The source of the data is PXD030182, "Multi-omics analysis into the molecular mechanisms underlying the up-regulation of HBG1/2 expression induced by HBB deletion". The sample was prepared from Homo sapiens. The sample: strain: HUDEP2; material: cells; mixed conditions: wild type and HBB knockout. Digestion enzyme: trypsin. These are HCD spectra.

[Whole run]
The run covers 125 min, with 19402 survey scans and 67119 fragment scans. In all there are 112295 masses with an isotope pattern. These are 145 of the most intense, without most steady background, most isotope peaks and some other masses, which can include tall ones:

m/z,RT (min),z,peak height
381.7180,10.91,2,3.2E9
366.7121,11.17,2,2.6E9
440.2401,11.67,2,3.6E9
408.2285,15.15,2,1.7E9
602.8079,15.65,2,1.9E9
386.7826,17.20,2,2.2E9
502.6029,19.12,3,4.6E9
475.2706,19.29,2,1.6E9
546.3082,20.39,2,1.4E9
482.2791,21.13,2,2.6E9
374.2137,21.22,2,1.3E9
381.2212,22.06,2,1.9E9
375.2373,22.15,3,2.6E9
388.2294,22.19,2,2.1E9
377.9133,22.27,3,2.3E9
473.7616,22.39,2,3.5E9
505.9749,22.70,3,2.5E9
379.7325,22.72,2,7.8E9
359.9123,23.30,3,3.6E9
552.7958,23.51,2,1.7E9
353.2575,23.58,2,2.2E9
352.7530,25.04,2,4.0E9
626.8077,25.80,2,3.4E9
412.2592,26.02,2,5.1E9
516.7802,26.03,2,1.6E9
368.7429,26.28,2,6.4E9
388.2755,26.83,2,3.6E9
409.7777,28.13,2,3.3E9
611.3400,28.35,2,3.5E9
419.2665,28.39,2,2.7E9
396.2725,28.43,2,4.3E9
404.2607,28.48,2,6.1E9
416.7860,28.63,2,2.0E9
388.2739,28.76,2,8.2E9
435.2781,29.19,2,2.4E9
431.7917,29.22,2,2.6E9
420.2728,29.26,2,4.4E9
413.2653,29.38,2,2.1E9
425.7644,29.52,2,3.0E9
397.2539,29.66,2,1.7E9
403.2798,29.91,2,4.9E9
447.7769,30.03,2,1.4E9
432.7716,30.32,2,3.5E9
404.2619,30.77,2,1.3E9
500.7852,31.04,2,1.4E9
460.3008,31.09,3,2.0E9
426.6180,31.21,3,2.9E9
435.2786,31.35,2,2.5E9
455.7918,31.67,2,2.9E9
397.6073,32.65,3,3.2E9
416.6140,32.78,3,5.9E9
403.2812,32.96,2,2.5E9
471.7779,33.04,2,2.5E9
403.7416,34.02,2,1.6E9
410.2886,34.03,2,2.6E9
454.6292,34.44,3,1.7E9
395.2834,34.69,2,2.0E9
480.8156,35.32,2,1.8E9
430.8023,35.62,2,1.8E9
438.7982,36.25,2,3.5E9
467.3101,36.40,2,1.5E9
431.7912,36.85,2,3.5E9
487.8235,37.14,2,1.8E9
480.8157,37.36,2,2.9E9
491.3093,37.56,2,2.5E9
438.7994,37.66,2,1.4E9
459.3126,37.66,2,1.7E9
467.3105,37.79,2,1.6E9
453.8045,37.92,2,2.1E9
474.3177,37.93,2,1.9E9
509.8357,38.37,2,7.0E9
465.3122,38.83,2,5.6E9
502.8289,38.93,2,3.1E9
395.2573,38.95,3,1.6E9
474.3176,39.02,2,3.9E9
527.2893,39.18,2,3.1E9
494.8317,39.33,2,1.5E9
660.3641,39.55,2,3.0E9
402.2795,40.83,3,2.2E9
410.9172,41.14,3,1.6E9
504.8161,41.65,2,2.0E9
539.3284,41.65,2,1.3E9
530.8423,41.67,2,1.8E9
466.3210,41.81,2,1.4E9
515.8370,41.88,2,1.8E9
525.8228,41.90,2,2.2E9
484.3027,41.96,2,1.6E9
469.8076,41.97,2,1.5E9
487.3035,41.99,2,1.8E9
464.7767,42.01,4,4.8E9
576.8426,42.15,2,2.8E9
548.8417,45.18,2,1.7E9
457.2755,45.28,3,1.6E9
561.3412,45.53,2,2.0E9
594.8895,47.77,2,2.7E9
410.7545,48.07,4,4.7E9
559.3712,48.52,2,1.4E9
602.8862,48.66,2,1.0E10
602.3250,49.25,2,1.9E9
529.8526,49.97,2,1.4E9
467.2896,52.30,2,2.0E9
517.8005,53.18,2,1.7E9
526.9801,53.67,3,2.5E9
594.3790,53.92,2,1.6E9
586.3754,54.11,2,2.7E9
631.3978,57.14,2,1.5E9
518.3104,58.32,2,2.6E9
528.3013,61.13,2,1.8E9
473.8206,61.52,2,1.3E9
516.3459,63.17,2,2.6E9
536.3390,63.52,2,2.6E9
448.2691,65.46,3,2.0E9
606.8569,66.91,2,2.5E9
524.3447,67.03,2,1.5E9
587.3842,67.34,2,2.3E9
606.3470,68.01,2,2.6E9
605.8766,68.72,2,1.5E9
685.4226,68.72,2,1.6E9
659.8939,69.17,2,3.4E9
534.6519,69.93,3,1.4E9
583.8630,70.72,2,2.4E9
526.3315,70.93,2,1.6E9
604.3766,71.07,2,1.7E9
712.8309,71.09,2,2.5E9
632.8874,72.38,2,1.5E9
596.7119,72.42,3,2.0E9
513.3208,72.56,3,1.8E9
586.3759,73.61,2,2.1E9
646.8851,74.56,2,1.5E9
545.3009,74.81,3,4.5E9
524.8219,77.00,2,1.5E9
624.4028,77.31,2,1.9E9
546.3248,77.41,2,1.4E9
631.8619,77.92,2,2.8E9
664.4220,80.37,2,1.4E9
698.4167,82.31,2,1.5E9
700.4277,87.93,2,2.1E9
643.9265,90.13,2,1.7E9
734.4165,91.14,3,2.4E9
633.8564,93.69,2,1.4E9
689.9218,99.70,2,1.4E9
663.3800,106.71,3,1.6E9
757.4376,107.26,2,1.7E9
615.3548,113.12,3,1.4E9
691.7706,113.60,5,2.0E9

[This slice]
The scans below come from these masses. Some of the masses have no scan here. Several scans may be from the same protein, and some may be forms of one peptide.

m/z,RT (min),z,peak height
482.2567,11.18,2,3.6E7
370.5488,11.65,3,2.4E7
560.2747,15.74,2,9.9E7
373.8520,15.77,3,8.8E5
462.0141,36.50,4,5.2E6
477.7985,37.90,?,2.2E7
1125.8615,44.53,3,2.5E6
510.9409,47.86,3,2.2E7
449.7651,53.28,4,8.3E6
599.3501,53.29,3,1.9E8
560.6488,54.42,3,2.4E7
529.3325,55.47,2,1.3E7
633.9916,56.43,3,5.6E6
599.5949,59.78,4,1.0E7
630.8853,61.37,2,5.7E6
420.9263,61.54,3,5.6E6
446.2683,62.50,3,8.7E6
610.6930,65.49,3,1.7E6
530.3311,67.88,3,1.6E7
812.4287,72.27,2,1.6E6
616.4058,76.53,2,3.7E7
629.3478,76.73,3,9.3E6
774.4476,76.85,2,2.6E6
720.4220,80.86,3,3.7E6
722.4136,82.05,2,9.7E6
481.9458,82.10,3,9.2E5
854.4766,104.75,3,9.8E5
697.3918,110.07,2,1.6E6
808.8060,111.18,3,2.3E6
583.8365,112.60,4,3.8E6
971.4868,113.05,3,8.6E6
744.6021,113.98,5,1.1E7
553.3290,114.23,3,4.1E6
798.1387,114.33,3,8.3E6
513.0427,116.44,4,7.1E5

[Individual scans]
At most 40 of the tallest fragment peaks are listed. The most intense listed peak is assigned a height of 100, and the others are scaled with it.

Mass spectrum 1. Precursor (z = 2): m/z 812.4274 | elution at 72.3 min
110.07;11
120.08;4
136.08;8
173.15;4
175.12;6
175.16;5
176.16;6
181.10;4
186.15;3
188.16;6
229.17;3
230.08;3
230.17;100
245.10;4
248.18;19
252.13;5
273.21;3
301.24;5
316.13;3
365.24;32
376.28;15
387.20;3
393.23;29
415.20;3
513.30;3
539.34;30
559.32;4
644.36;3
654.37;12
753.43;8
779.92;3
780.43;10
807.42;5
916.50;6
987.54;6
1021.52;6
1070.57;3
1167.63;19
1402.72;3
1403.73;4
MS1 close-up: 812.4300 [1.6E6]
Ions assigned: 230.17 = intact tag; 365.24 = a1; 539.34 = y2; 393.23 = b1; 1167.63 = y8-CH4SO; 376.28 = y1; 654.37 = y3; 780.43 = precursor-CH4SO^2; 136.08 = immonium Y; 753.43 = y4; 916.50 = y5; 1021.52 = b7-CH4SO; 987.54 = y6; 807.42 = b5-CH4SO; 316.13 = internal PM[Oxidation]A; 1070.57 = y7-CH4SO; 644.36 = b4-CH4SO
Match: [TMT6plex]-YPM[Oxidation]AYVDYK[TMT6plex]
Certainty: 99%
Competing matches: none
Protein: Mitochondrial import receptor subunit TOM34 (TOMM34, Q15785)

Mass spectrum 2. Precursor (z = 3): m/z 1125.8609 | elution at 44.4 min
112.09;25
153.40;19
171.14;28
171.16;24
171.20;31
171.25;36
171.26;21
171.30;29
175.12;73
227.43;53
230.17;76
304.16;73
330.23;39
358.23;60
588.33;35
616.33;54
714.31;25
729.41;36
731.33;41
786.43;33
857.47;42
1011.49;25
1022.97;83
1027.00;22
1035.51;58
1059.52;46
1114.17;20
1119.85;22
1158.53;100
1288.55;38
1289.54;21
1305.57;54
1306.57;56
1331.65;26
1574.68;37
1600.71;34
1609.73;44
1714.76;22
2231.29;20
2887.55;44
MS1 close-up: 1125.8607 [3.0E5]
Ions assigned: 1158.53 = y22^2; 1022.97 = y19^2; 230.17 = intact tag; 175.12 = y1; 304.16 = y2; 358.23 = b1; 1035.51 = b19^2; 1306.57 = y12 isotope; 616.33 = b4; 1305.57 = y12; 1059.52 = b9; 857.47 = b7; 731.33 = y6; 330.23 = a1; 729.41 = b5; 588.33 = a4; 786.43 = b6; 112.09 = immonium R-NH3; 714.31 = y6-NH3; 1119.85 = precursor-NH3^3; 1027.00 = b19-NH3^2
Match: [TMT6plex]-QGNSLGASDGVDNTVRPGDQGSSSQPNSEER selected as M+1
Certainty: 90%
Competing matches: none
Protein: Holliday junction recognition protein (HJURP, Q8NCD3)

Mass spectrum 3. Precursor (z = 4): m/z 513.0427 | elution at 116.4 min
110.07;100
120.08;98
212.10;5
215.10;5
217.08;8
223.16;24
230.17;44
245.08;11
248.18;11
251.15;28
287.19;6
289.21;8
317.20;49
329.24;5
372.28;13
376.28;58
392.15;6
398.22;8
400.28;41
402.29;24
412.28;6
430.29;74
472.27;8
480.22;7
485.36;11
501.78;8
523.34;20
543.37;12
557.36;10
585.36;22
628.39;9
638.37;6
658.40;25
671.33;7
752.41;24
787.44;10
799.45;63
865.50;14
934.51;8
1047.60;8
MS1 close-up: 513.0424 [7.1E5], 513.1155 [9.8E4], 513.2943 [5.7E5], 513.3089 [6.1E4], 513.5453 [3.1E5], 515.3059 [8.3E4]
Ions assigned: 110.07 = immonium H; 120.08 = immonium F; 430.29 = b2; 376.28 = y1; 317.20 = b1; 230.17 = intact tag; 251.15 = internal LH; 658.40 = b4; 402.29 = a2; 752.41 = y4; 223.16 = internal LH-CO; 523.34 = y2; 865.50 = y5; 543.37 = b3; 245.08 = internal DE; 787.44 = b5; 217.08 = internal DE-CO; 398.22 = internal FLH; 934.51 = b6; 501.78 = y6^2; 1047.60 = b7; 289.21 = a1; 480.22 = internal HIND; 392.15 = internal DEF; 638.37 = y3; 412.28 = b2-H2O
Match: [TMT6plex]-SIIDEFLHINDFK[TMT6plex]
Certainty: 99%
Competing matches: none
Protein: Eukaryotic translation initiation factor 4 gamma 3 (EIF4G3, O43432)

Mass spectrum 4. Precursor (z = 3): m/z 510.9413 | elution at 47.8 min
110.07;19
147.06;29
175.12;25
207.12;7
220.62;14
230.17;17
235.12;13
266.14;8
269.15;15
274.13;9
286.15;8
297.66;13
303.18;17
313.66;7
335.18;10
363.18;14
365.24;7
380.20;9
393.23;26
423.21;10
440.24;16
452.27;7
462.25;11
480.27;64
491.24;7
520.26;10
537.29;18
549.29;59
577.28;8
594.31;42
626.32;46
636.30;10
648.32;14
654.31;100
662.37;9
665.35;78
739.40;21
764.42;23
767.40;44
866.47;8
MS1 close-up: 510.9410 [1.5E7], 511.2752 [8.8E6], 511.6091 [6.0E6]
Ions assigned: 654.31 = b3; 665.35 = y6; 480.27 = b2; 626.32 = a3; 767.40 = b4; 594.31 = y5; 393.23 = b1; 175.12 = y1; 764.42 = y7; 739.40 = a4; 110.07 = immonium H; 537.29 = y4; 230.17 = intact tag; 303.18 = y2; 440.24 = y3; 269.15 = y4^2; 220.62 = y3^2; 363.18 = internal PHQ; 648.32 = y6-NH3; 235.12 = internal PH; 297.66 = y5^2; 462.25 = b2-H2O; 423.21 = y3-NH3; 520.26 = y4-NH3; 636.30 = b3-H2O; 577.28 = y5-NH3; 866.47 = b5; 286.15 = y2-NH3; 365.24 = a1; 452.27 = a2; 207.12 = internal PH-CO
Match: [+229.1629]-YSC[+71.0371]LVAGPHQR
Certainty: 90%
Competing matches: none
Protein: DNA-directed RNA polymerase I subunit RPA43 (POLR1F, Q3B726)

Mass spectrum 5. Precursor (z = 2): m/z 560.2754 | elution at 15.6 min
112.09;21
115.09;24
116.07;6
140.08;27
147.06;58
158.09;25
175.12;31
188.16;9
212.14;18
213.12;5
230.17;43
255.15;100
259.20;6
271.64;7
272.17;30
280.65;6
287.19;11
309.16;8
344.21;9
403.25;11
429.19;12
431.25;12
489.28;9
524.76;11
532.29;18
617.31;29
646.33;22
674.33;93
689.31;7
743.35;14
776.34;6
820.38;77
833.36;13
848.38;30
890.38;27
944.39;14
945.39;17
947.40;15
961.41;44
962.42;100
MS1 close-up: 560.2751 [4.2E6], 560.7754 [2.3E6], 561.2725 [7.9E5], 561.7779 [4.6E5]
Ions assigned: 255.15 = y2-NH3; 674.33 = b6; 820.38 = a7; 230.17 = intact tag; 175.12 = y1; 848.38 = b7; 272.17 = y2; 617.31 = b5; 158.09 = y1-NH3; 646.33 = a6; 112.09 = immonium R-NH3; 833.36 = y8; 429.19 = y3-NH3; 431.25 = b3; 287.19 = b1; 403.25 = a3; 344.21 = b2; 689.31 = y6; 776.34 = y7; 259.20 = a1
Match: [+229.1629]-GGSEGGC[+71.0371]PR
Certainty: 90%
Competing matches: none
Protein: Stromal cell-derived factor 2-like protein 1 (SDF2L1, Q9HCN8)

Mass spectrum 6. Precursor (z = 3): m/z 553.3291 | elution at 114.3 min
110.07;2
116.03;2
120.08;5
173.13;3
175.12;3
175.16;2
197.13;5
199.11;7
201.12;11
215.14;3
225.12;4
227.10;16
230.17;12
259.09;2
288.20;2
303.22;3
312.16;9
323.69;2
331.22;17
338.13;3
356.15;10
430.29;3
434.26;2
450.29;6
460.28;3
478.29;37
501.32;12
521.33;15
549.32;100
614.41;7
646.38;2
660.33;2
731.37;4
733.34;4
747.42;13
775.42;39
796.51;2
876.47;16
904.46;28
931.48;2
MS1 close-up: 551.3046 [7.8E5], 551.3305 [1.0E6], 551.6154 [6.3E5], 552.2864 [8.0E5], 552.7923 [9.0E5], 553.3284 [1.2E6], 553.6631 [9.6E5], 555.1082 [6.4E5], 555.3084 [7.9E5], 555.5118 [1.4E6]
Ions assigned: 230.17 = intact tag; 501.32 = b3; 614.41 = b4; 731.37 = y6; 430.29 = b2; 175.12 = y1; 288.20 = y2; 796.51 = b6-H2O; 931.48 = y8; 660.33 = y5
Match: [TMT6plex]-SLAILSLAENEIR
Certainty: 90%
Competing matches: none
Protein: Centrosomal protein of 97 kDa (CEP97, Q8IW35)

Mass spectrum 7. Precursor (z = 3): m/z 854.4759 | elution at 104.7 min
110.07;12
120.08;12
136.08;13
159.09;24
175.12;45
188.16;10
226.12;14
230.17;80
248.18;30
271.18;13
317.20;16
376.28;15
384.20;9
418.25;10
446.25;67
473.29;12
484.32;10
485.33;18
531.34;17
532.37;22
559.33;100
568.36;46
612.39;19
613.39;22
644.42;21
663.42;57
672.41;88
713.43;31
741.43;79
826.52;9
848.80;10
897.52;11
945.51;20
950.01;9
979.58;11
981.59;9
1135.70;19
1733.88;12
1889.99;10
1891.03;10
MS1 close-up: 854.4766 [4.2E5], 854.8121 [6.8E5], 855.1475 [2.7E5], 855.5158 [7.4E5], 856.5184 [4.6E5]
Ions assigned: 559.33 = b3; 672.41 = b4; 230.17 = intact tag; 446.25 = b2; 663.42 = y5; 568.36 = y7^2; 175.12 = y1; 159.09 = immonium W; 644.42 = a4; 945.51 = y14^2; 1135.70 = y7; 531.34 = a3; 317.20 = b1; 226.12 = internal PAG; 136.08 = immonium Y; 271.18 = y2-NH3; 473.29 = internal N[Deamidated]K[TMT6plex]; 897.52 = b7; 1889.99 = y14; 418.25 = a2; 848.80 = precursor-NH3^3; 950.01 = b13^2
Match: [TMT6plex]-SELLPAGWNNN[Deamidated]K[TMT6plex]DLYVLR
Certainty: 90%
Competing matches: none
Protein: Proteasome inhibitor PI31 subunit (PSMF1, Q92530)

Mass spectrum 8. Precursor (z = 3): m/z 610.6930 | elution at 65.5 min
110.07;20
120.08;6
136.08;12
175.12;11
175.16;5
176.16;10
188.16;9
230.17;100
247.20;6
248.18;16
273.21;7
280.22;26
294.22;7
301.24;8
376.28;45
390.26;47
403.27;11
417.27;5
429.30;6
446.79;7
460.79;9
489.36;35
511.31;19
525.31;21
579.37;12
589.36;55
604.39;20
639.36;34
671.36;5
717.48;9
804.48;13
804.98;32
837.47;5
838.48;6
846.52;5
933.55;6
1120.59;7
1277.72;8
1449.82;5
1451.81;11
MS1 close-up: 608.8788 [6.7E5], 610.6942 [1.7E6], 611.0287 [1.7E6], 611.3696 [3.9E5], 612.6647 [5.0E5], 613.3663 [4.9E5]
Ions assigned: 230.17 = intact tag; 589.36 = precursor-CH4SO^3; 376.28 = y1; 489.36 = y2; 604.39 = y3; 136.08 = immonium Y; 717.48 = y4; 1277.72 = b7-CH4SO; 294.22 = b1^2; 933.55 = y6; 671.36 = b7^2; 846.52 = y5
Match: [TMT6plex]-K[TMT6plex]M[Oxidation]YSEIDIK[TMT6plex]
Certainty: 99%
Competing matches: none
Protein: 116 kDa U5 small nuclear ribonucleoprotein component (EFTUD2, Q15029)

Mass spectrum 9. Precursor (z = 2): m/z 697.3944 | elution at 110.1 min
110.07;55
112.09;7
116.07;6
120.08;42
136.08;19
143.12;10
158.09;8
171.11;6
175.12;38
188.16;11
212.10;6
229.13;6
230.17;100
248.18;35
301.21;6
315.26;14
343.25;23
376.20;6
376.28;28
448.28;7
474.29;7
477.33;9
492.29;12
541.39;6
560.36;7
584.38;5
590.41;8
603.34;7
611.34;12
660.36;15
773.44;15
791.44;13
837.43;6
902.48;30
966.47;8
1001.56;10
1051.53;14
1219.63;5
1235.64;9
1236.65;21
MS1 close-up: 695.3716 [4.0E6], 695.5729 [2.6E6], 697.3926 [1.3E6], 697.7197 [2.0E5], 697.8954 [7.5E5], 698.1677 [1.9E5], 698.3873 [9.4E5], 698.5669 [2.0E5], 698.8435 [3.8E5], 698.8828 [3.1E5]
Ions assigned: 230.17 = intact tag; 120.08 = immonium F; 175.12 = y1; 902.48 = b6; 343.25 = b1; 773.44 = b5; 660.36 = b4; 1051.53 = y9; 315.26 = a1; 791.44 = y7; 492.29 = y4; 1001.56 = b7; 158.09 = y1-NH3; 474.29 = b2; 112.09 = immonium R-NH3; 603.34 = b3; 229.13 = y2-NH3; 376.20 = y3-NH3
Match: [TMT6plex]-LMEGLEVFAR
Certainty: 90%
Competing matches: none
Protein: N-alpha-acetyltransferase 80 (NAA80, Q93015)

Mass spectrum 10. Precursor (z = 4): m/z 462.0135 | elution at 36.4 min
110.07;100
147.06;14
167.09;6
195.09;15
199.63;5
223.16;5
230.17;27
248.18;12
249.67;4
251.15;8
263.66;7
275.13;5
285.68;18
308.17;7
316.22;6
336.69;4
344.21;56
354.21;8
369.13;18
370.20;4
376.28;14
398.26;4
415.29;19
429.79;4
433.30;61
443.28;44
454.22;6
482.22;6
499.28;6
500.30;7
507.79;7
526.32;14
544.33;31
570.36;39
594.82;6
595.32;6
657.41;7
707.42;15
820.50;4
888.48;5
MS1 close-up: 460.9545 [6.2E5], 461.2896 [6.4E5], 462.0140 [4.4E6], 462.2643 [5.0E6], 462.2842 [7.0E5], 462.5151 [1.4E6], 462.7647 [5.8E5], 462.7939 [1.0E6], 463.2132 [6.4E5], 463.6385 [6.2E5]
Ions assigned: 110.07 = immonium H; 433.30 = y2; 344.21 = b1; 443.28 = b2; 570.36 = y3; 544.33 = b3; 230.17 = intact tag; 415.29 = a2; 369.13 = internal C[+71.0371]GH; 285.68 = y3^2; 195.09 = internal GH; 707.42 = y4; 526.32 = b3-H2O; 376.28 = y1; 354.21 = y4^2; 251.15 = internal HL; 507.79 = y7^2; 657.41 = b4; 308.17 = internal GHL; 482.22 = internal LC[+71.0371]GH; 595.32 = y8^2 isotope; 594.82 = y8^2; 316.22 = a1; 167.09 = internal GH-CO; 499.28 = y7-NH3^2; 888.48 = b6; 223.16 = internal HL-CO; 275.13 = internal HH; 820.50 = y5
Match: [+229.1629]-NVTLC[+71.0371]GHLHHGK[+229.1629]
Certainty: 90%
Competing matches: none
Protein: 116 kDa U5 small nuclear ribonucleoprotein component (EFTUD2, Q15029)

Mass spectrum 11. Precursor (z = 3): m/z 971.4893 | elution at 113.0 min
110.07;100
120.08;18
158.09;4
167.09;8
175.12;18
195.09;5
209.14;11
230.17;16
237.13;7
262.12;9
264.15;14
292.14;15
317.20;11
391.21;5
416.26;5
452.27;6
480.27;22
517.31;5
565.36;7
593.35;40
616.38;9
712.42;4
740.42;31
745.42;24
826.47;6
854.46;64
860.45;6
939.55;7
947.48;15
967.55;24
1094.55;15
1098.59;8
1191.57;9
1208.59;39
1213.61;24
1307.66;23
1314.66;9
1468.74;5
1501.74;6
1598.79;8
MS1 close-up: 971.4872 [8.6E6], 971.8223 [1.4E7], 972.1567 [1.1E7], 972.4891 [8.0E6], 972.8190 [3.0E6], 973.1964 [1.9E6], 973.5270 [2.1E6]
Ions assigned: 110.07 = immonium H; 854.46 = b5; 593.35 = b3; 1208.59 = y11; 740.42 = b4; 745.42 = y7; 967.55 = b6; 1213.61 = b8; 1307.66 = y12; 480.27 = b2; 120.08 = immonium F; 175.12 = y1; 230.17 = intact tag; 292.14 = internal PGH; 947.48 = y9; 1094.55 = y10; 317.20 = b1; 209.14 = internal HV-CO; 616.38 = y6; 1314.66 = b9; 262.12 = internal FN; 1191.57 = y11-NH3; 167.09 = internal GH-CO; 1098.59 = b7; 1598.79 = y15; 565.36 = a3; 939.55 = a6; 237.13 = internal HV; 826.47 = a5; 860.45 = y8; 452.27 = a2; 1501.74 = y14; 195.09 = internal GH; 416.26 = y4; 391.21 = internal PGHV; 517.31 = y5; 1468.74 = b11; 158.09 = y1-NH3; 712.42 = a4
Match: [TMT6plex]-SYLFNIMDTPGHVNFSDEVTAGLR
Certainty: 99%
Competing matches: none
Protein: 116 kDa U5 small nuclear ribonucleoprotein component (EFTUD2, Q15029)

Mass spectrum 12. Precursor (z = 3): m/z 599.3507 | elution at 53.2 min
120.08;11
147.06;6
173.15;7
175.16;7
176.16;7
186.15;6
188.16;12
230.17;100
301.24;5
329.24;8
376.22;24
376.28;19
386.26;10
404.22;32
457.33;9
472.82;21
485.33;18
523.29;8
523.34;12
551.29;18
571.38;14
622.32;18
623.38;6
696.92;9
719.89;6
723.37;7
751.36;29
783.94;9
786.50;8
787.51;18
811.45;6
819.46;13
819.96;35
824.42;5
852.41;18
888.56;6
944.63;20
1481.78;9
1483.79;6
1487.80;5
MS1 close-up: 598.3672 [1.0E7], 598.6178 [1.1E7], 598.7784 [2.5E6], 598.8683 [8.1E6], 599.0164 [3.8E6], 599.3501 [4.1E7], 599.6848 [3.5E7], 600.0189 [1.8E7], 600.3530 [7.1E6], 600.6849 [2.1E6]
Ions assigned: 230.17 = intact tag; 404.22 = b1; 751.36 = b4; 376.22 = a1; 472.82 = y4^2; 944.63 = y4; 376.28 = y1; 852.41 = b5; 622.32 = b3; 551.29 = b2; 523.34 = y5^2; 120.08 = immonium F; 696.92 = y8^2; 523.29 = a2; 723.37 = a4; 623.38 = y7^2; 824.42 = a5
Match: [+229.1629]-C[+71.0371]FAETPNK[+229.1629]K[+229.1629]
Certainty: 90%
Competing matches: none
Protein: 116 kDa U5 small nuclear ribonucleoprotein component (EFTUD2, Q15029)

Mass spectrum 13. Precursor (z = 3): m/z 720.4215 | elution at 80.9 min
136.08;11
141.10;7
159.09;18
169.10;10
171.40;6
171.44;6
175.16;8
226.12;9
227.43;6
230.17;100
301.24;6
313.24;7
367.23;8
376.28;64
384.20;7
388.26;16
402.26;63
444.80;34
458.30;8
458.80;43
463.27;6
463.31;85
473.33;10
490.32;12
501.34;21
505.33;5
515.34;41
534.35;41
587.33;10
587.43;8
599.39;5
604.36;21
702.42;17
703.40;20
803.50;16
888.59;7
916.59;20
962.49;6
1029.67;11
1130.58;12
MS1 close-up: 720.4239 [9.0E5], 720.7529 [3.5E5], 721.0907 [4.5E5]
Ions assigned: 230.17 = intact tag; 376.28 = y1; 402.26 = b3^2; 458.80 = b4^2; 515.34 = b5^2; 604.36 = y3; 916.59 = b4; 159.09 = immonium W; 803.50 = b3; 490.32 = y2; 1130.58 = y8; 1029.67 = b5; 587.33 = y3-NH3; 169.10 = internal PA; 226.12 = internal PAG; 587.43 = b1; 888.59 = a4; 141.10 = internal PA-CO; 962.49 = y6; 599.39 = b7^2
Match: [TMT6plex]-K[TMT6plex]SELLPAGWN[Deamidated]NNK[TMT6plex]
Certainty: 95%
Competing matches: none
Protein: Proteasome inhibitor PI31 subunit (PSMF1, Q92530)

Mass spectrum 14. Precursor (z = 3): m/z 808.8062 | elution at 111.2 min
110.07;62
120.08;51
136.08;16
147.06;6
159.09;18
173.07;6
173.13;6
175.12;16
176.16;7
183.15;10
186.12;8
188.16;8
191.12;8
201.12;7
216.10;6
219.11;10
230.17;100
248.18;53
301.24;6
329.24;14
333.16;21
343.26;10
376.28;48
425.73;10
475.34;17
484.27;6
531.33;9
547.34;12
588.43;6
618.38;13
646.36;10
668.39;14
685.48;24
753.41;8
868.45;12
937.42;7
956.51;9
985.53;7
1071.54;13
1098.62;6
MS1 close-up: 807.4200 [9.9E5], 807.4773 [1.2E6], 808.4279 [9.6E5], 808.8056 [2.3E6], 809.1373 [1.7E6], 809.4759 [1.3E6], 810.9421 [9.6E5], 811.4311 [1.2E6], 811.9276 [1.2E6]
Ions assigned: 230.17 = intact tag; 376.28 = y1; 685.48 = y4; 159.09 = immonium W; 475.34 = y2; 329.24 = b1; 668.39 = b5; 868.45 = b6-H2O; 985.53 = b7; 1098.62 = b8; 588.43 = y3; 301.24 = a1
Match: [TMT6plex]-VPAGNW[Dioxidation]VLIEGVDQPIVK[TMT6plex]
Certainty: 40%
Competing matches: another sequence or form (60%)
Protein: 116 kDa U5 small nuclear ribonucleoprotein component (EFTUD2, Q15029), if the peptide is right

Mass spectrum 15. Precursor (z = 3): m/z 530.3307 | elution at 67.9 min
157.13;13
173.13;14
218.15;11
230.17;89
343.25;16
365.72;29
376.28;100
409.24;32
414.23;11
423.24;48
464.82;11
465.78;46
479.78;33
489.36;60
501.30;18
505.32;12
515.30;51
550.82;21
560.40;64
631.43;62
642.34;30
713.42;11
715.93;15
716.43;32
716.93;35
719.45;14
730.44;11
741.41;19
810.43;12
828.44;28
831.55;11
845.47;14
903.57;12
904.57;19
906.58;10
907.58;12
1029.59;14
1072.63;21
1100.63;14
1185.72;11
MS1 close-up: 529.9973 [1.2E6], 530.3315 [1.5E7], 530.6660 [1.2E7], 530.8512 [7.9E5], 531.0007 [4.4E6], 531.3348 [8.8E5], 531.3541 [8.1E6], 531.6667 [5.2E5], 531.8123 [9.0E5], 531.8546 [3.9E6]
Ions assigned: 376.28 = y1; 230.17 = intact tag; 560.40 = y3; 631.43 = y4; 489.36 = y2; 515.30 = b8^2; 423.24 = b6^2; 479.78 = b7^2; 642.34 = b4-NH3; 828.44 = b6-NH3; 1072.63 = a9; 550.82 = b9^2; 741.41 = b5-NH3; 1100.63 = b9; 845.47 = b6; 1029.59 = b8; 414.23 = b6-H2O^2; 831.55 = y6
Match: [TMT6plex]-ERSGVSLAALK[TMT6plex]
Certainty: 99%
Competing matches: none
Protein: Histone H1.2 (H1-2, P16403) (or a close relative)

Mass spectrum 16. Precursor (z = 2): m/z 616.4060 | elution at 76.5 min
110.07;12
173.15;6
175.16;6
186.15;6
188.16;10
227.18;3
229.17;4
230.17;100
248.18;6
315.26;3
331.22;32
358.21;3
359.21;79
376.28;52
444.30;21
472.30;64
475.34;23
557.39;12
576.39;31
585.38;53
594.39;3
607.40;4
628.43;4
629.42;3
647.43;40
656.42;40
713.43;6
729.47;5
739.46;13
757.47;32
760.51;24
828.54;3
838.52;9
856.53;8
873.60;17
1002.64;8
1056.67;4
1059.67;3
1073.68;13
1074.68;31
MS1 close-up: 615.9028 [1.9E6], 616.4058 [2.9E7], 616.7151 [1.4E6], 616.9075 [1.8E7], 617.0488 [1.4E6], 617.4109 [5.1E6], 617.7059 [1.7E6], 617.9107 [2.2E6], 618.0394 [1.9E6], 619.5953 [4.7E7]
Ions assigned: 230.17 = intact tag; 359.21 = b1; 472.30 = b2; 585.38 = b3; 376.28 = y1; 647.43 = y4; 656.42 = b4; 331.22 = a1; 757.47 = b5; 576.39 = y3; 760.51 = y5; 475.34 = y2; 444.30 = a2; 873.60 = y6; 739.46 = b5-H2O; 557.39 = a3; 838.52 = b6-H2O; 856.53 = b6; 729.47 = a5; 607.40 = precursor-H2O^2; 628.43 = a4; 629.42 = y4-H2O; 828.54 = a6; 227.18 = internal LL
Match: [TMT6plex]-ELLATVK[TMT6plex]
Certainty: 99%
Competing matches: none
Protein: Alanine--tRNA ligase, mitochondrial (AARS2, Q5JTZ9)

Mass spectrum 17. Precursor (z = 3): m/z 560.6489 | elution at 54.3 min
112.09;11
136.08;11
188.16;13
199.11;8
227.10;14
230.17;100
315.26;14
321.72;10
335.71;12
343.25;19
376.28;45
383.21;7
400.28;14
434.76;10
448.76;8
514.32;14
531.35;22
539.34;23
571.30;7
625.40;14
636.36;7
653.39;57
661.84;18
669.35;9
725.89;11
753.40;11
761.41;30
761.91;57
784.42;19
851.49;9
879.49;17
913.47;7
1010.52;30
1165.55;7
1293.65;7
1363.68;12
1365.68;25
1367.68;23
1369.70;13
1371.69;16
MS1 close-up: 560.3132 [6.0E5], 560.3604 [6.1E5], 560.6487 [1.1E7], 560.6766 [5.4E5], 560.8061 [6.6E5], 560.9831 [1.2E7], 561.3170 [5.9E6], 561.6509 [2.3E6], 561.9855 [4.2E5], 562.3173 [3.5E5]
Ions assigned: 230.17 = intact tag; 653.39 = y3; 376.28 = y1; 1010.52 = y6; 539.34 = y2; 343.25 = b1; 784.42 = y4; 879.49 = b6-NH3; 514.32 = b3; 315.26 = a1; 227.10 = internal PE; 400.28 = b2; 335.71 = b4^2; 112.09 = immonium R-NH3; 136.08 = immonium Y; 669.35 = y9^2; 448.76 = b6^2; 199.11 = internal PE-CO; 571.30 = b8^2; 636.36 = y3-NH3; 913.47 = y5
Match: [TMT6plex]-LGNRPEMNYK[TMT6plex]
Certainty: 99%
Competing matches: none
Protein: Phosphorylated adapter RNA export protein (PHAX, Q9H814)

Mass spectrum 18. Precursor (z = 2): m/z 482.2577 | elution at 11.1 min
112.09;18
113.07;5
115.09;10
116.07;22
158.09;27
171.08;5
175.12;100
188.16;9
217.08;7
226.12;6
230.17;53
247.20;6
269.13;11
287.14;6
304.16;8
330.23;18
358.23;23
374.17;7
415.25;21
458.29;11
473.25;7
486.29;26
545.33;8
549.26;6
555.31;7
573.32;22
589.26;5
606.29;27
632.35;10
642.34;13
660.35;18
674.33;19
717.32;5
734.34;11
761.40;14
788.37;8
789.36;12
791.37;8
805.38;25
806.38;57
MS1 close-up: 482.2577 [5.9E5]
Ions assigned: 175.12 = y1; 230.17 = intact tag; 606.29 = y6; 158.09 = y1-NH3; 486.29 = b3; 358.23 = b1; 573.32 = b4; 415.25 = b2; 112.09 = immonium R-NH3; 660.35 = b5; 330.23 = a1; 642.34 = b5-H2O; 458.29 = a3; 545.33 = a4; 304.16 = y2; 217.08 = internal SE; 473.25 = precursor-H2O^2; 374.17 = y3-NH3; 555.31 = b4-H2O; 549.26 = y5; 287.14 = y2-NH3; 589.26 = y6-NH3
Match: [TMT6plex]-QGASSER
Certainty: 99%
Competing matches: none
Protein: Copper homeostasis protein cutC homolog (CUTC, Q9NTM9)

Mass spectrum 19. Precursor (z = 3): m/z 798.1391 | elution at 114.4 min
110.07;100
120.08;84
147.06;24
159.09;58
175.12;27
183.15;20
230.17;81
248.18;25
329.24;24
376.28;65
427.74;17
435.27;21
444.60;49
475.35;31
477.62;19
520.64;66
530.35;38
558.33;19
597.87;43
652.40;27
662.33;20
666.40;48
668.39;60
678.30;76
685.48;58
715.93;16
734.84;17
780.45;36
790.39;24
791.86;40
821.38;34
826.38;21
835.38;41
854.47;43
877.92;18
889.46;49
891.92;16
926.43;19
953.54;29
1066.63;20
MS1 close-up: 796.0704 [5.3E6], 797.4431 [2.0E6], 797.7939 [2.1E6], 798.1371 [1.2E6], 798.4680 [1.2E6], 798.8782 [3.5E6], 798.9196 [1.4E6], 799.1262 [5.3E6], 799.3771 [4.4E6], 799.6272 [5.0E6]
Ions assigned: 230.17 = intact tag; 376.28 = y1; 668.39 = b5; 159.09 = immonium W; 685.48 = y4; 854.47 = b6; 475.35 = y2; 953.54 = b7; 329.24 = b1; 1066.63 = b8
Match: [TMT6plex]-VPAGNWVLIEGVDQPIVK[TMT6plex]
Certainty: 90%
Competing matches: none
Protein: 116 kDa U5 small nuclear ribonucleoprotein component (EFTUD2, Q15029)

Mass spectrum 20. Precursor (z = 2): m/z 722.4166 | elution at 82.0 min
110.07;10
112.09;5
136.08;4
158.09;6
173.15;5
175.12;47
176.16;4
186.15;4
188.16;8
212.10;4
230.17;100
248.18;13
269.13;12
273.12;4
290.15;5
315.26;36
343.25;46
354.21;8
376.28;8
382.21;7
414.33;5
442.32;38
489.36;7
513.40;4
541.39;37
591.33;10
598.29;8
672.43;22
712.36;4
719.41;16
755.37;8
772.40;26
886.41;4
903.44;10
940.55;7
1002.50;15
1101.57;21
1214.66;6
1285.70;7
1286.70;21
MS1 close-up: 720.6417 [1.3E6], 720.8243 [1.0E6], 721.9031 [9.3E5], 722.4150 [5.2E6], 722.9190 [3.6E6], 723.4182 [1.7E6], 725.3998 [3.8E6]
Ions assigned: 230.17 = intact tag; 175.12 = y1; 343.25 = b1; 442.32 = b2; 541.39 = b3; 315.26 = a1; 772.40 = y8; 672.43 = b4; 1101.57 = y11; 1002.50 = y10; 269.13 = internal PGGG; 903.44 = y9; 755.37 = y8-NH3; 382.21 = internal PGGGI; 940.55 = b8; 158.09 = y1-NH3; 112.09 = immonium R-NH3; 290.15 = y2; 414.33 = a2; 513.40 = a3; 273.12 = y2-NH3; 886.41 = y9-NH3; 212.10 = internal PGG
Match: [TMT6plex]-IVVMPGGGITDR
Certainty: 99%
Competing matches: none
Protein: Copper homeostasis protein cutC homolog (CUTC, Q9NTM9)

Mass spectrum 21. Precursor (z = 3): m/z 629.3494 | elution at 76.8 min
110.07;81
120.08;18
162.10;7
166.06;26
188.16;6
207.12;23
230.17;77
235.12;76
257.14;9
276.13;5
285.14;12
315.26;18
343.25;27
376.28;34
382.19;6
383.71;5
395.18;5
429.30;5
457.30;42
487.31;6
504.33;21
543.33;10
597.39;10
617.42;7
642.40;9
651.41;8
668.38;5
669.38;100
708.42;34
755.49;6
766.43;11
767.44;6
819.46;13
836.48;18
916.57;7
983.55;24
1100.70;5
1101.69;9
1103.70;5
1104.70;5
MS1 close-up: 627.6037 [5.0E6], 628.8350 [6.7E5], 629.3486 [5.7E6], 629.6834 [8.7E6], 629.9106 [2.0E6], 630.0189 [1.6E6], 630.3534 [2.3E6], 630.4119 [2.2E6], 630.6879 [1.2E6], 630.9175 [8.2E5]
Ions assigned: 669.38 = b4; 110.07 = immonium H; 230.17 = intact tag; 235.12 = internal PH; 457.30 = b2; 708.42 = y4; 376.28 = y1; 343.25 = b1; 983.55 = y6; 207.12 = internal PH-CO; 504.33 = y2; 836.48 = y5; 315.26 = a1; 120.08 = immonium F; 819.46 = y5-NH3; 285.14 = internal HF; 766.43 = b5; 257.14 = internal HF-CO; 651.41 = y3; 382.19 = internal PHF; 487.31 = y2-NH3; 429.30 = a2; 276.13 = internal FQ
Match: [TMT6plex]-LNPDPHFQGFQK[TMT6plex]
Certainty: 99%
Competing matches: none
Protein: Holliday junction recognition protein (HJURP, Q8NCD3)
Probably co-isolated: [TMT6plex]-LAEVIQK[TMT6plex] [z=2] - 543.33 = b3; 617.42 = y3; 642.40 = b4; 755.49 = b5; 916.57 = y6

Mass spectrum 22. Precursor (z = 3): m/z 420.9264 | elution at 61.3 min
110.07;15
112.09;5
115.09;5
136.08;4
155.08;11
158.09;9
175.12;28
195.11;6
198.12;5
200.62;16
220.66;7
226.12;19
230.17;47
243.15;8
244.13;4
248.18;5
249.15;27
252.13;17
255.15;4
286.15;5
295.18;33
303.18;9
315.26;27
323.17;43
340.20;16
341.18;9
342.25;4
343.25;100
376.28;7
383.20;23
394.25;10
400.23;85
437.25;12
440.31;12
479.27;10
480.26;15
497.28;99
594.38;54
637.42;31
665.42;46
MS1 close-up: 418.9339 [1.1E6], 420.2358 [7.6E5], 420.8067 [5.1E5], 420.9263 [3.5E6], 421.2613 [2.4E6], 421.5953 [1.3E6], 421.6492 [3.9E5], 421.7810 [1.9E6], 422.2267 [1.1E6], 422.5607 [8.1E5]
Ions assigned: 343.25 = b1; 497.28 = y5; 400.23 = y4; 594.38 = b4; 230.17 = intact tag; 665.42 = b5; 323.17 = internal PPGA; 637.42 = a5; 175.12 = y1; 249.15 = y5^2; 315.26 = a1; 383.20 = y4-NH3; 226.12 = internal PGA; 252.13 = internal PPG; 200.62 = y4^2; 480.26 = y5-NH3; 440.31 = b2; 155.08 = internal PG; 158.09 = y1-NH3; 303.18 = y3; 195.11 = internal PP; 286.15 = y3-NH3; 112.09 = immonium R-NH3
Match: [TMT6plex]-LPPGAVPPGAR
Certainty: 99%
Competing matches: none
Protein: Proteasome inhibitor PI31 subunit (PSMF1, Q92530)

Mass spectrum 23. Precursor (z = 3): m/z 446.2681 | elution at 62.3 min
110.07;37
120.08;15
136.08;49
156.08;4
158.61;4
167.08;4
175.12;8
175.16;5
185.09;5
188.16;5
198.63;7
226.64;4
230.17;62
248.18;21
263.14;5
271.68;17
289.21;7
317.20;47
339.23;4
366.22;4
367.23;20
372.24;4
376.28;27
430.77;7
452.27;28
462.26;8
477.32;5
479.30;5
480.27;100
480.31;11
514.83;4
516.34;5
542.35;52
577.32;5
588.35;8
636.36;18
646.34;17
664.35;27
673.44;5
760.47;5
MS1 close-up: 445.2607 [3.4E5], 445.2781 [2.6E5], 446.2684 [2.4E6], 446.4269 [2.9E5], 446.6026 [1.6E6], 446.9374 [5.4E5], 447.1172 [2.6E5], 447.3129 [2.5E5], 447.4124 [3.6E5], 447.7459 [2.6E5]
Ions assigned: 480.27 = b2; 230.17 = intact tag; 542.35 = y3-H2O; 136.08 = immonium Y; 317.20 = b1; 452.27 = a2; 376.28 = y1; 664.35 = b4; 636.36 = a4; 271.68 = y3-H2O^2; 646.34 = b4-H2O; 462.26 = b2-H2O; 289.21 = a1; 477.32 = y2; 577.32 = b3; 760.47 = y5; 673.44 = y4; 185.09 = internal PS; 167.08 = internal PS-H2O
Match: [TMT6plex]-SYPSLT[Dehydrated]TK[TMT6plex]
Certainty: 85%
Competing matches: another sequence or form (15%)
Protein: 116 kDa U5 small nuclear ribonucleoprotein component (EFTUD2, Q15029)

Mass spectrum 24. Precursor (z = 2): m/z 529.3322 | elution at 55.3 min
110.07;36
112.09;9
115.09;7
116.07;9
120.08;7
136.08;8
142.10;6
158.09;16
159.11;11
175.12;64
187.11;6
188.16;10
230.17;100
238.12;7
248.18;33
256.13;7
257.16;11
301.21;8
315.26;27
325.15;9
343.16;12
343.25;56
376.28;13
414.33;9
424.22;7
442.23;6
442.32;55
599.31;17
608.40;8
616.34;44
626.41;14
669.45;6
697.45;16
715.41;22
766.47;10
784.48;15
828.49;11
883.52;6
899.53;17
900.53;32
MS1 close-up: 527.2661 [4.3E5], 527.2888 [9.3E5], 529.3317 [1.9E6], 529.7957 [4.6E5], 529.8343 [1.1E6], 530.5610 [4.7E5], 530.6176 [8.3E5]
Ions assigned: 230.17 = intact tag; 175.12 = y1; 343.25 = b1; 442.32 = b2; 616.34 = y6; 315.26 = a1; 715.41 = y7; 599.31 = y6-NH3; 158.09 = y1-NH3; 697.45 = b5; 784.48 = b6; 626.41 = b4; 343.16 = internal PSAS; 159.11 = internal SV-CO; 257.16 = y2-NH3; 766.47 = b6-H2O; 414.33 = a2; 112.09 = immonium R-NH3; 608.40 = b4-H2O; 256.13 = internal PSA; 238.12 = internal PSA-H2O; 669.45 = a5; 187.11 = internal SV; 442.23 = internal PSASV
Match: [TMT6plex]-LVPSASVR
Certainty: 99%
Competing matches: none
Protein: Alanine--tRNA ligase, mitochondrial (AARS2, Q5JTZ9)

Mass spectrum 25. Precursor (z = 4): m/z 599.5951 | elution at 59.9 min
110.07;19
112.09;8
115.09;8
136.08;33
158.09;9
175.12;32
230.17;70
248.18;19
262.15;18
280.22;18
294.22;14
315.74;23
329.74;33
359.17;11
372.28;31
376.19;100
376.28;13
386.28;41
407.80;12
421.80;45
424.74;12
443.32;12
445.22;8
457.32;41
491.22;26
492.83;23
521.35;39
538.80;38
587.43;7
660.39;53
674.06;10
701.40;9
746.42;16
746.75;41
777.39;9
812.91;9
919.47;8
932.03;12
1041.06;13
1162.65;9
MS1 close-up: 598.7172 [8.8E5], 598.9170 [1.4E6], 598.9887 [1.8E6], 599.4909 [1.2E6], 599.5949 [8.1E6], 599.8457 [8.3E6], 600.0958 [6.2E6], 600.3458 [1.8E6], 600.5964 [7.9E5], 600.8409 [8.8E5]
Ions assigned: 376.19 = y3; 230.17 = intact tag; 660.39 = b9^2; 421.80 = b4^2; 457.32 = b5^2; 386.28 = b3^2; 521.35 = b7^2; 538.80 = y7^2; 136.08 = immonium Y; 329.74 = b2^2; 175.12 = y1; 491.22 = y4; 492.83 = b6^2; 262.15 = y2; 294.22 = b1^2; 424.74 = y5^2; 359.17 = y3-NH3; 674.06 = b13^3; 158.09 = y1-NH3; 812.91 = y13^2; 701.40 = internal DVEK[TMT6plex]; 777.39 = y12^2; 112.09 = immonium R-NH3; 587.43 = b1
Match: [TMT6plex]-K[TMT6plex]ALAAAGYDVEK[TMT6plex]N[Deamidated]NSR
Certainty: 98%
Competing matches: none
Protein: Histone H1.2 (H1-2, P16403) (or a close relative)

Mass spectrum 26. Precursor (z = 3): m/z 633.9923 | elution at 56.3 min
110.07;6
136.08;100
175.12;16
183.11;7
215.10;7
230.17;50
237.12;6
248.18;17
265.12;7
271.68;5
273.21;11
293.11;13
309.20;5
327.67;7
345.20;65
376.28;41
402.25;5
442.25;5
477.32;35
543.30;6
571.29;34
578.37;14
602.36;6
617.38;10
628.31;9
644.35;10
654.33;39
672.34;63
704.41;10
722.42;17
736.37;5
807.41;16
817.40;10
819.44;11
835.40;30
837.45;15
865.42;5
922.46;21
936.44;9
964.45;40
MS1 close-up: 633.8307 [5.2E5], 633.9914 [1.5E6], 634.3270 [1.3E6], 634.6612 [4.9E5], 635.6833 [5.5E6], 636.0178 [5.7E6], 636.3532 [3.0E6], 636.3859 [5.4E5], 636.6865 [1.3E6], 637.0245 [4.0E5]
Ions assigned: 136.08 = immonium Y; 345.20 = b1; 672.34 = b4; 230.17 = intact tag; 376.28 = y1; 964.45 = b6; 654.33 = b4-H2O; 477.32 = y2; 571.29 = b3; 835.40 = b5; 722.42 = y5; 807.41 = a5; 837.45 = y6; 578.37 = y3; 293.11 = internal YE; 819.44 = y6-H2O; 704.41 = y5-H2O; 617.38 = y4-H2O; 644.35 = a4; 817.40 = b5-H2O; 628.31 = precursor-NH3^3; 265.12 = internal TY; 215.10 = internal VD; 237.12 = internal TY-CO; 543.30 = a3; 442.25 = b2; 309.20 = y4-H2O^2
Match: [TMT6plex]-DPETYEVDSGTTK[TMT6plex]
Certainty: 99%
Competing matches: none
Protein: DNA-directed RNA polymerase I subunit RPA43 (POLR1F, Q3B726)

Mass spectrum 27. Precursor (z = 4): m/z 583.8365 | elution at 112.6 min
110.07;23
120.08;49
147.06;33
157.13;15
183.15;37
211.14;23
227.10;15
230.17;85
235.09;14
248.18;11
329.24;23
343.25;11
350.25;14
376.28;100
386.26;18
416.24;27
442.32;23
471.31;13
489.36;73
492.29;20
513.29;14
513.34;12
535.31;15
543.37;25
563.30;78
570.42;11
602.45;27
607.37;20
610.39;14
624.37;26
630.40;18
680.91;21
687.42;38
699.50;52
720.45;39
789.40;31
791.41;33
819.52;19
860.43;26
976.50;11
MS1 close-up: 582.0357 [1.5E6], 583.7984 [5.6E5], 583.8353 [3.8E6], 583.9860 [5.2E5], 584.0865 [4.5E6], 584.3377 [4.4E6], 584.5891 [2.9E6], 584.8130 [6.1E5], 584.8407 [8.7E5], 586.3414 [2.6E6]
Ions assigned: 376.28 = y1; 230.17 = intact tag; 489.36 = y2; 699.50 = y4; 687.42 = b5; 602.45 = y3; 543.37 = b3; 442.32 = b2; 329.24 = b1; 630.40 = b4; 350.25 = y4^2; 976.50 = b7
Match: [+229.1629]-VLTSGC[+71.0371]DSSALEGLPLIK[+229.1629]
Certainty: 90%
Competing matches: none
Protein: Copper homeostasis protein cutC homolog (CUTC, Q9NTM9)

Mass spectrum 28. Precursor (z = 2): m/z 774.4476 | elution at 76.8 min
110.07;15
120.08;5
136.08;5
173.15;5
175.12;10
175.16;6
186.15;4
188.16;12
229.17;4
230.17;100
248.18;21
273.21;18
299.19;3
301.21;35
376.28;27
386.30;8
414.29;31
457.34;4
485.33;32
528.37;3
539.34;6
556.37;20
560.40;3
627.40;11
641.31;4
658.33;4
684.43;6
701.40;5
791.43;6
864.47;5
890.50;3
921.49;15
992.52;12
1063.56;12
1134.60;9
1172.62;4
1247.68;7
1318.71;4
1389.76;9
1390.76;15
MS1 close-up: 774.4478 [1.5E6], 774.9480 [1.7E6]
Ions assigned: 230.17 = intact tag; 301.21 = b1; 485.33 = b3; 414.29 = b2; 376.28 = y1; 556.37 = b4; 273.21 = a1; 921.49 = y6; 1063.56 = y8; 992.52 = y7; 627.40 = b5; 1134.60 = y9; 386.30 = a2; 1247.68 = y10; 684.43 = b6; 136.08 = immonium Y; 864.47 = y5; 701.40 = y4; 1172.62 = b10; 457.34 = a3; 528.37 = a4
Match: [TMT6plex]-ALAAAGYD[Dehydrated]VEK[TMT6plex]
Certainty: 60%
Competing matches: [TMT6plex]-ALAAAGYDVE[Dehydrated]K[TMT6plex] (25%)
Same sequence; the site is what is uncertain.
Protein: Histone H1.2 (H1-2, P16403) (or a close relative)

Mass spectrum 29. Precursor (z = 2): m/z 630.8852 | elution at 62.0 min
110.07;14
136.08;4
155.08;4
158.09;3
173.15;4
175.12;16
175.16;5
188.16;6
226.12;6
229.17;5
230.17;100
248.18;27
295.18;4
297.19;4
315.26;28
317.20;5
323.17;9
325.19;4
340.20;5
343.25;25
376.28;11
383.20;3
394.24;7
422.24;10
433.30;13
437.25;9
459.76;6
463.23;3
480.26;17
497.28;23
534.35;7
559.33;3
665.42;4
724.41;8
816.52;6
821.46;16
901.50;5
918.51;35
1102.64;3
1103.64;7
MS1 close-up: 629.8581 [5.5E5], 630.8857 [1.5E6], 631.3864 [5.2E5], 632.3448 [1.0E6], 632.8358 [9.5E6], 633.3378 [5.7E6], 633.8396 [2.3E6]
The same neutral mass as scan 22, in a different charge state. Recurring here: that scan's b1, b5, y1 and y5.
Ions assigned: 230.17 = intact tag; 918.51 = y10; 315.26 = a1; 343.25 = b1; 497.28 = y5; 480.26 = y5-NH3; 175.12 = y1; 821.46 = y9; 422.24 = internal PPGAV; 323.17 = internal PPGA; 724.41 = y8; 226.12 = internal PGA; 459.76 = y10^2; 901.50 = y10-NH3; 665.42 = b5; 325.19 = internal PGAV; 383.20 = y4-NH3; 158.09 = y1-NH3
Match: [TMT6plex]-LPPGAVPPGAR
Certainty: 99%
Competing matches: none
Protein: Proteasome inhibitor PI31 subunit (PSMF1, Q92530)

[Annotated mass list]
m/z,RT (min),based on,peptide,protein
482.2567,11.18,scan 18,[TMT6plex]-QGASSER,CUTC
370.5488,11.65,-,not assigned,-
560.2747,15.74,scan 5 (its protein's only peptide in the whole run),[+229.1629]-GGSEGGC[+71.0371]PR,SDF2L1 (rests on one peptide)
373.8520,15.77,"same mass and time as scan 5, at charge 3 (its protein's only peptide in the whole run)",[+229.1629]-GGSEGGC[+71.0371]PR,SDF2L1 (rests on one peptide)
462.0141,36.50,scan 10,[+229.1629]-NVTLC[+71.0371]GHLHHGK[+229.1629],EFTUD2
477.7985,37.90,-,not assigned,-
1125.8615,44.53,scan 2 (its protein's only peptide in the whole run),[TMT6plex]-QGNSLGASDGVDNTVRPGDQGSSSQPNSEER selected as M+1,HJURP (rests on one peptide)
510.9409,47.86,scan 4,[+229.1629]-YSC[+71.0371]LVAGPHQR,POLR1F
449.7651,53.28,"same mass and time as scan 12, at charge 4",[+229.1629]-C[+71.0371]FAETPNK[+229.1629]K[+229.1629],EFTUD2
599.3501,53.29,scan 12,[+229.1629]-C[+71.0371]FAETPNK[+229.1629]K[+229.1629],EFTUD2
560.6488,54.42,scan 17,[TMT6plex]-LGNRPEMNYK[TMT6plex],PHAX
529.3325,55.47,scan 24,[TMT6plex]-LVPSASVR,AARS2
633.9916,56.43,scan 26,[TMT6plex]-DPETYEVDSGTTK[TMT6plex],POLR1F
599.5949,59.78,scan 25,[TMT6plex]-K[TMT6plex]ALAAAGYDVEK[TMT6plex]N[Deamidated]NSR,H1-2 (or a close relative)
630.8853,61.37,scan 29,[TMT6plex]-LPPGAVPPGAR,PSMF1
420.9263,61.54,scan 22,[TMT6plex]-LPPGAVPPGAR,PSMF1
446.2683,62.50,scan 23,[TMT6plex]-SYPSLT[Dehydrated]TK[TMT6plex],EFTUD2
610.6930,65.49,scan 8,[TMT6plex]-K[TMT6plex]M[Oxidation]YSEIDIK[TMT6plex],EFTUD2
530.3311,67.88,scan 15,[TMT6plex]-ERSGVSLAALK[TMT6plex],H1-2 (or a close relative)
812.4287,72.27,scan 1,[TMT6plex]-YPM[Oxidation]AYVDYK[TMT6plex],TOMM34
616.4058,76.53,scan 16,[TMT6plex]-ELLATVK[TMT6plex],AARS2
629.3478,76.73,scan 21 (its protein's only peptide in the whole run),[TMT6plex]-LNPDPHFQGFQK[TMT6plex],HJURP (rests on one peptide)
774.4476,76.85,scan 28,[TMT6plex]-ALAAAGYD[Dehydrated]VEK[TMT6plex] (site uncertain),H1-2 (or a close relative)
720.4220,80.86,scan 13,[TMT6plex]-K[TMT6plex]SELLPAGWN[Deamidated]NNK[TMT6plex],PSMF1
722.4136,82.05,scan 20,[TMT6plex]-IVVMPGGGITDR,CUTC
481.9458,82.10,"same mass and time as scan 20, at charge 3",[TMT6plex]-IVVMPGGGITDR,CUTC
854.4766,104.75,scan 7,[TMT6plex]-SELLPAGWNNN[Deamidated]K[TMT6plex]DLYVLR,PSMF1
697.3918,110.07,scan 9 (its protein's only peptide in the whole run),[TMT6plex]-LMEGLEVFAR,NAA80 (rests on one peptide)
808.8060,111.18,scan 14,[TMT6plex]-VPAGNW[Dioxidation]VLIEGVDQPIVK[TMT6plex] (only a guess),"EFTUD2, if the peptide is right"
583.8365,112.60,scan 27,[+229.1629]-VLTSGC[+71.0371]DSSALEGLPLIK[+229.1629],CUTC
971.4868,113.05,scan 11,[TMT6plex]-SYLFNIMDTPGHVNFSDEVTAGLR,EFTUD2
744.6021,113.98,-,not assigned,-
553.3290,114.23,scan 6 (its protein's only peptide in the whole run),[TMT6plex]-SLAILSLAENEIR,CEP97 (rests on one peptide)
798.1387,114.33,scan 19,[TMT6plex]-VPAGNWVLIEGVDQPIVK[TMT6plex],EFTUD2
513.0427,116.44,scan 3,[TMT6plex]-SIIDEFLHINDFK[TMT6plex],EIF4G3

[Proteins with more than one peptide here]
- Scans 2 and 21: 2 peptides of Holliday junction recognition protein (HJURP, Q8NCD3). These scans cover residues 627-638 and 694-724 of its 748 residues.
- Scans 4 and 26: 2 peptides of DNA-directed RNA polymerase I subunit RPA43 (POLR1F, Q3B726). These scans cover residues 45-55 and 234-246 of its 338 residues.
- Scans 7, 13, 22 and 29: 3 peptides of Proteasome inhibitor PI31 subunit (PSMF1, Q92530). These scans cover residues 50-68 and 232-242 of its 271 residues.
- Scans 8, 10, 11, 12, 19 and 23: 6 peptides of 116 kDa U5 small nuclear ribonucleoprotein component (EFTUD2, Q15029). These scans cover residues 131-142, 197-220, 544-561, 613-620, 646-654 and 674-682 of its 972 residues. Scan 14 may belong here too.
- Scans 15, 25 and 28: 3 peptides of Histone H1.2 (H1-2, P16403). These scans cover residues 53-79 of its 213 residues. Each could also come from a close relative.
- Scans 16 and 24: 2 peptides of Alanine--tRNA ligase, mitochondrial (AARS2, Q5JTZ9). These scans cover residues 58-65 and 843-849 of its 985 residues.
- Scans 18, 20 and 27: 3 peptides of Copper homeostasis protein cutC homolog (CUTC, Q9NTM9). These scans cover residues 4-10, 169-186 and 196-207 of its 273 residues.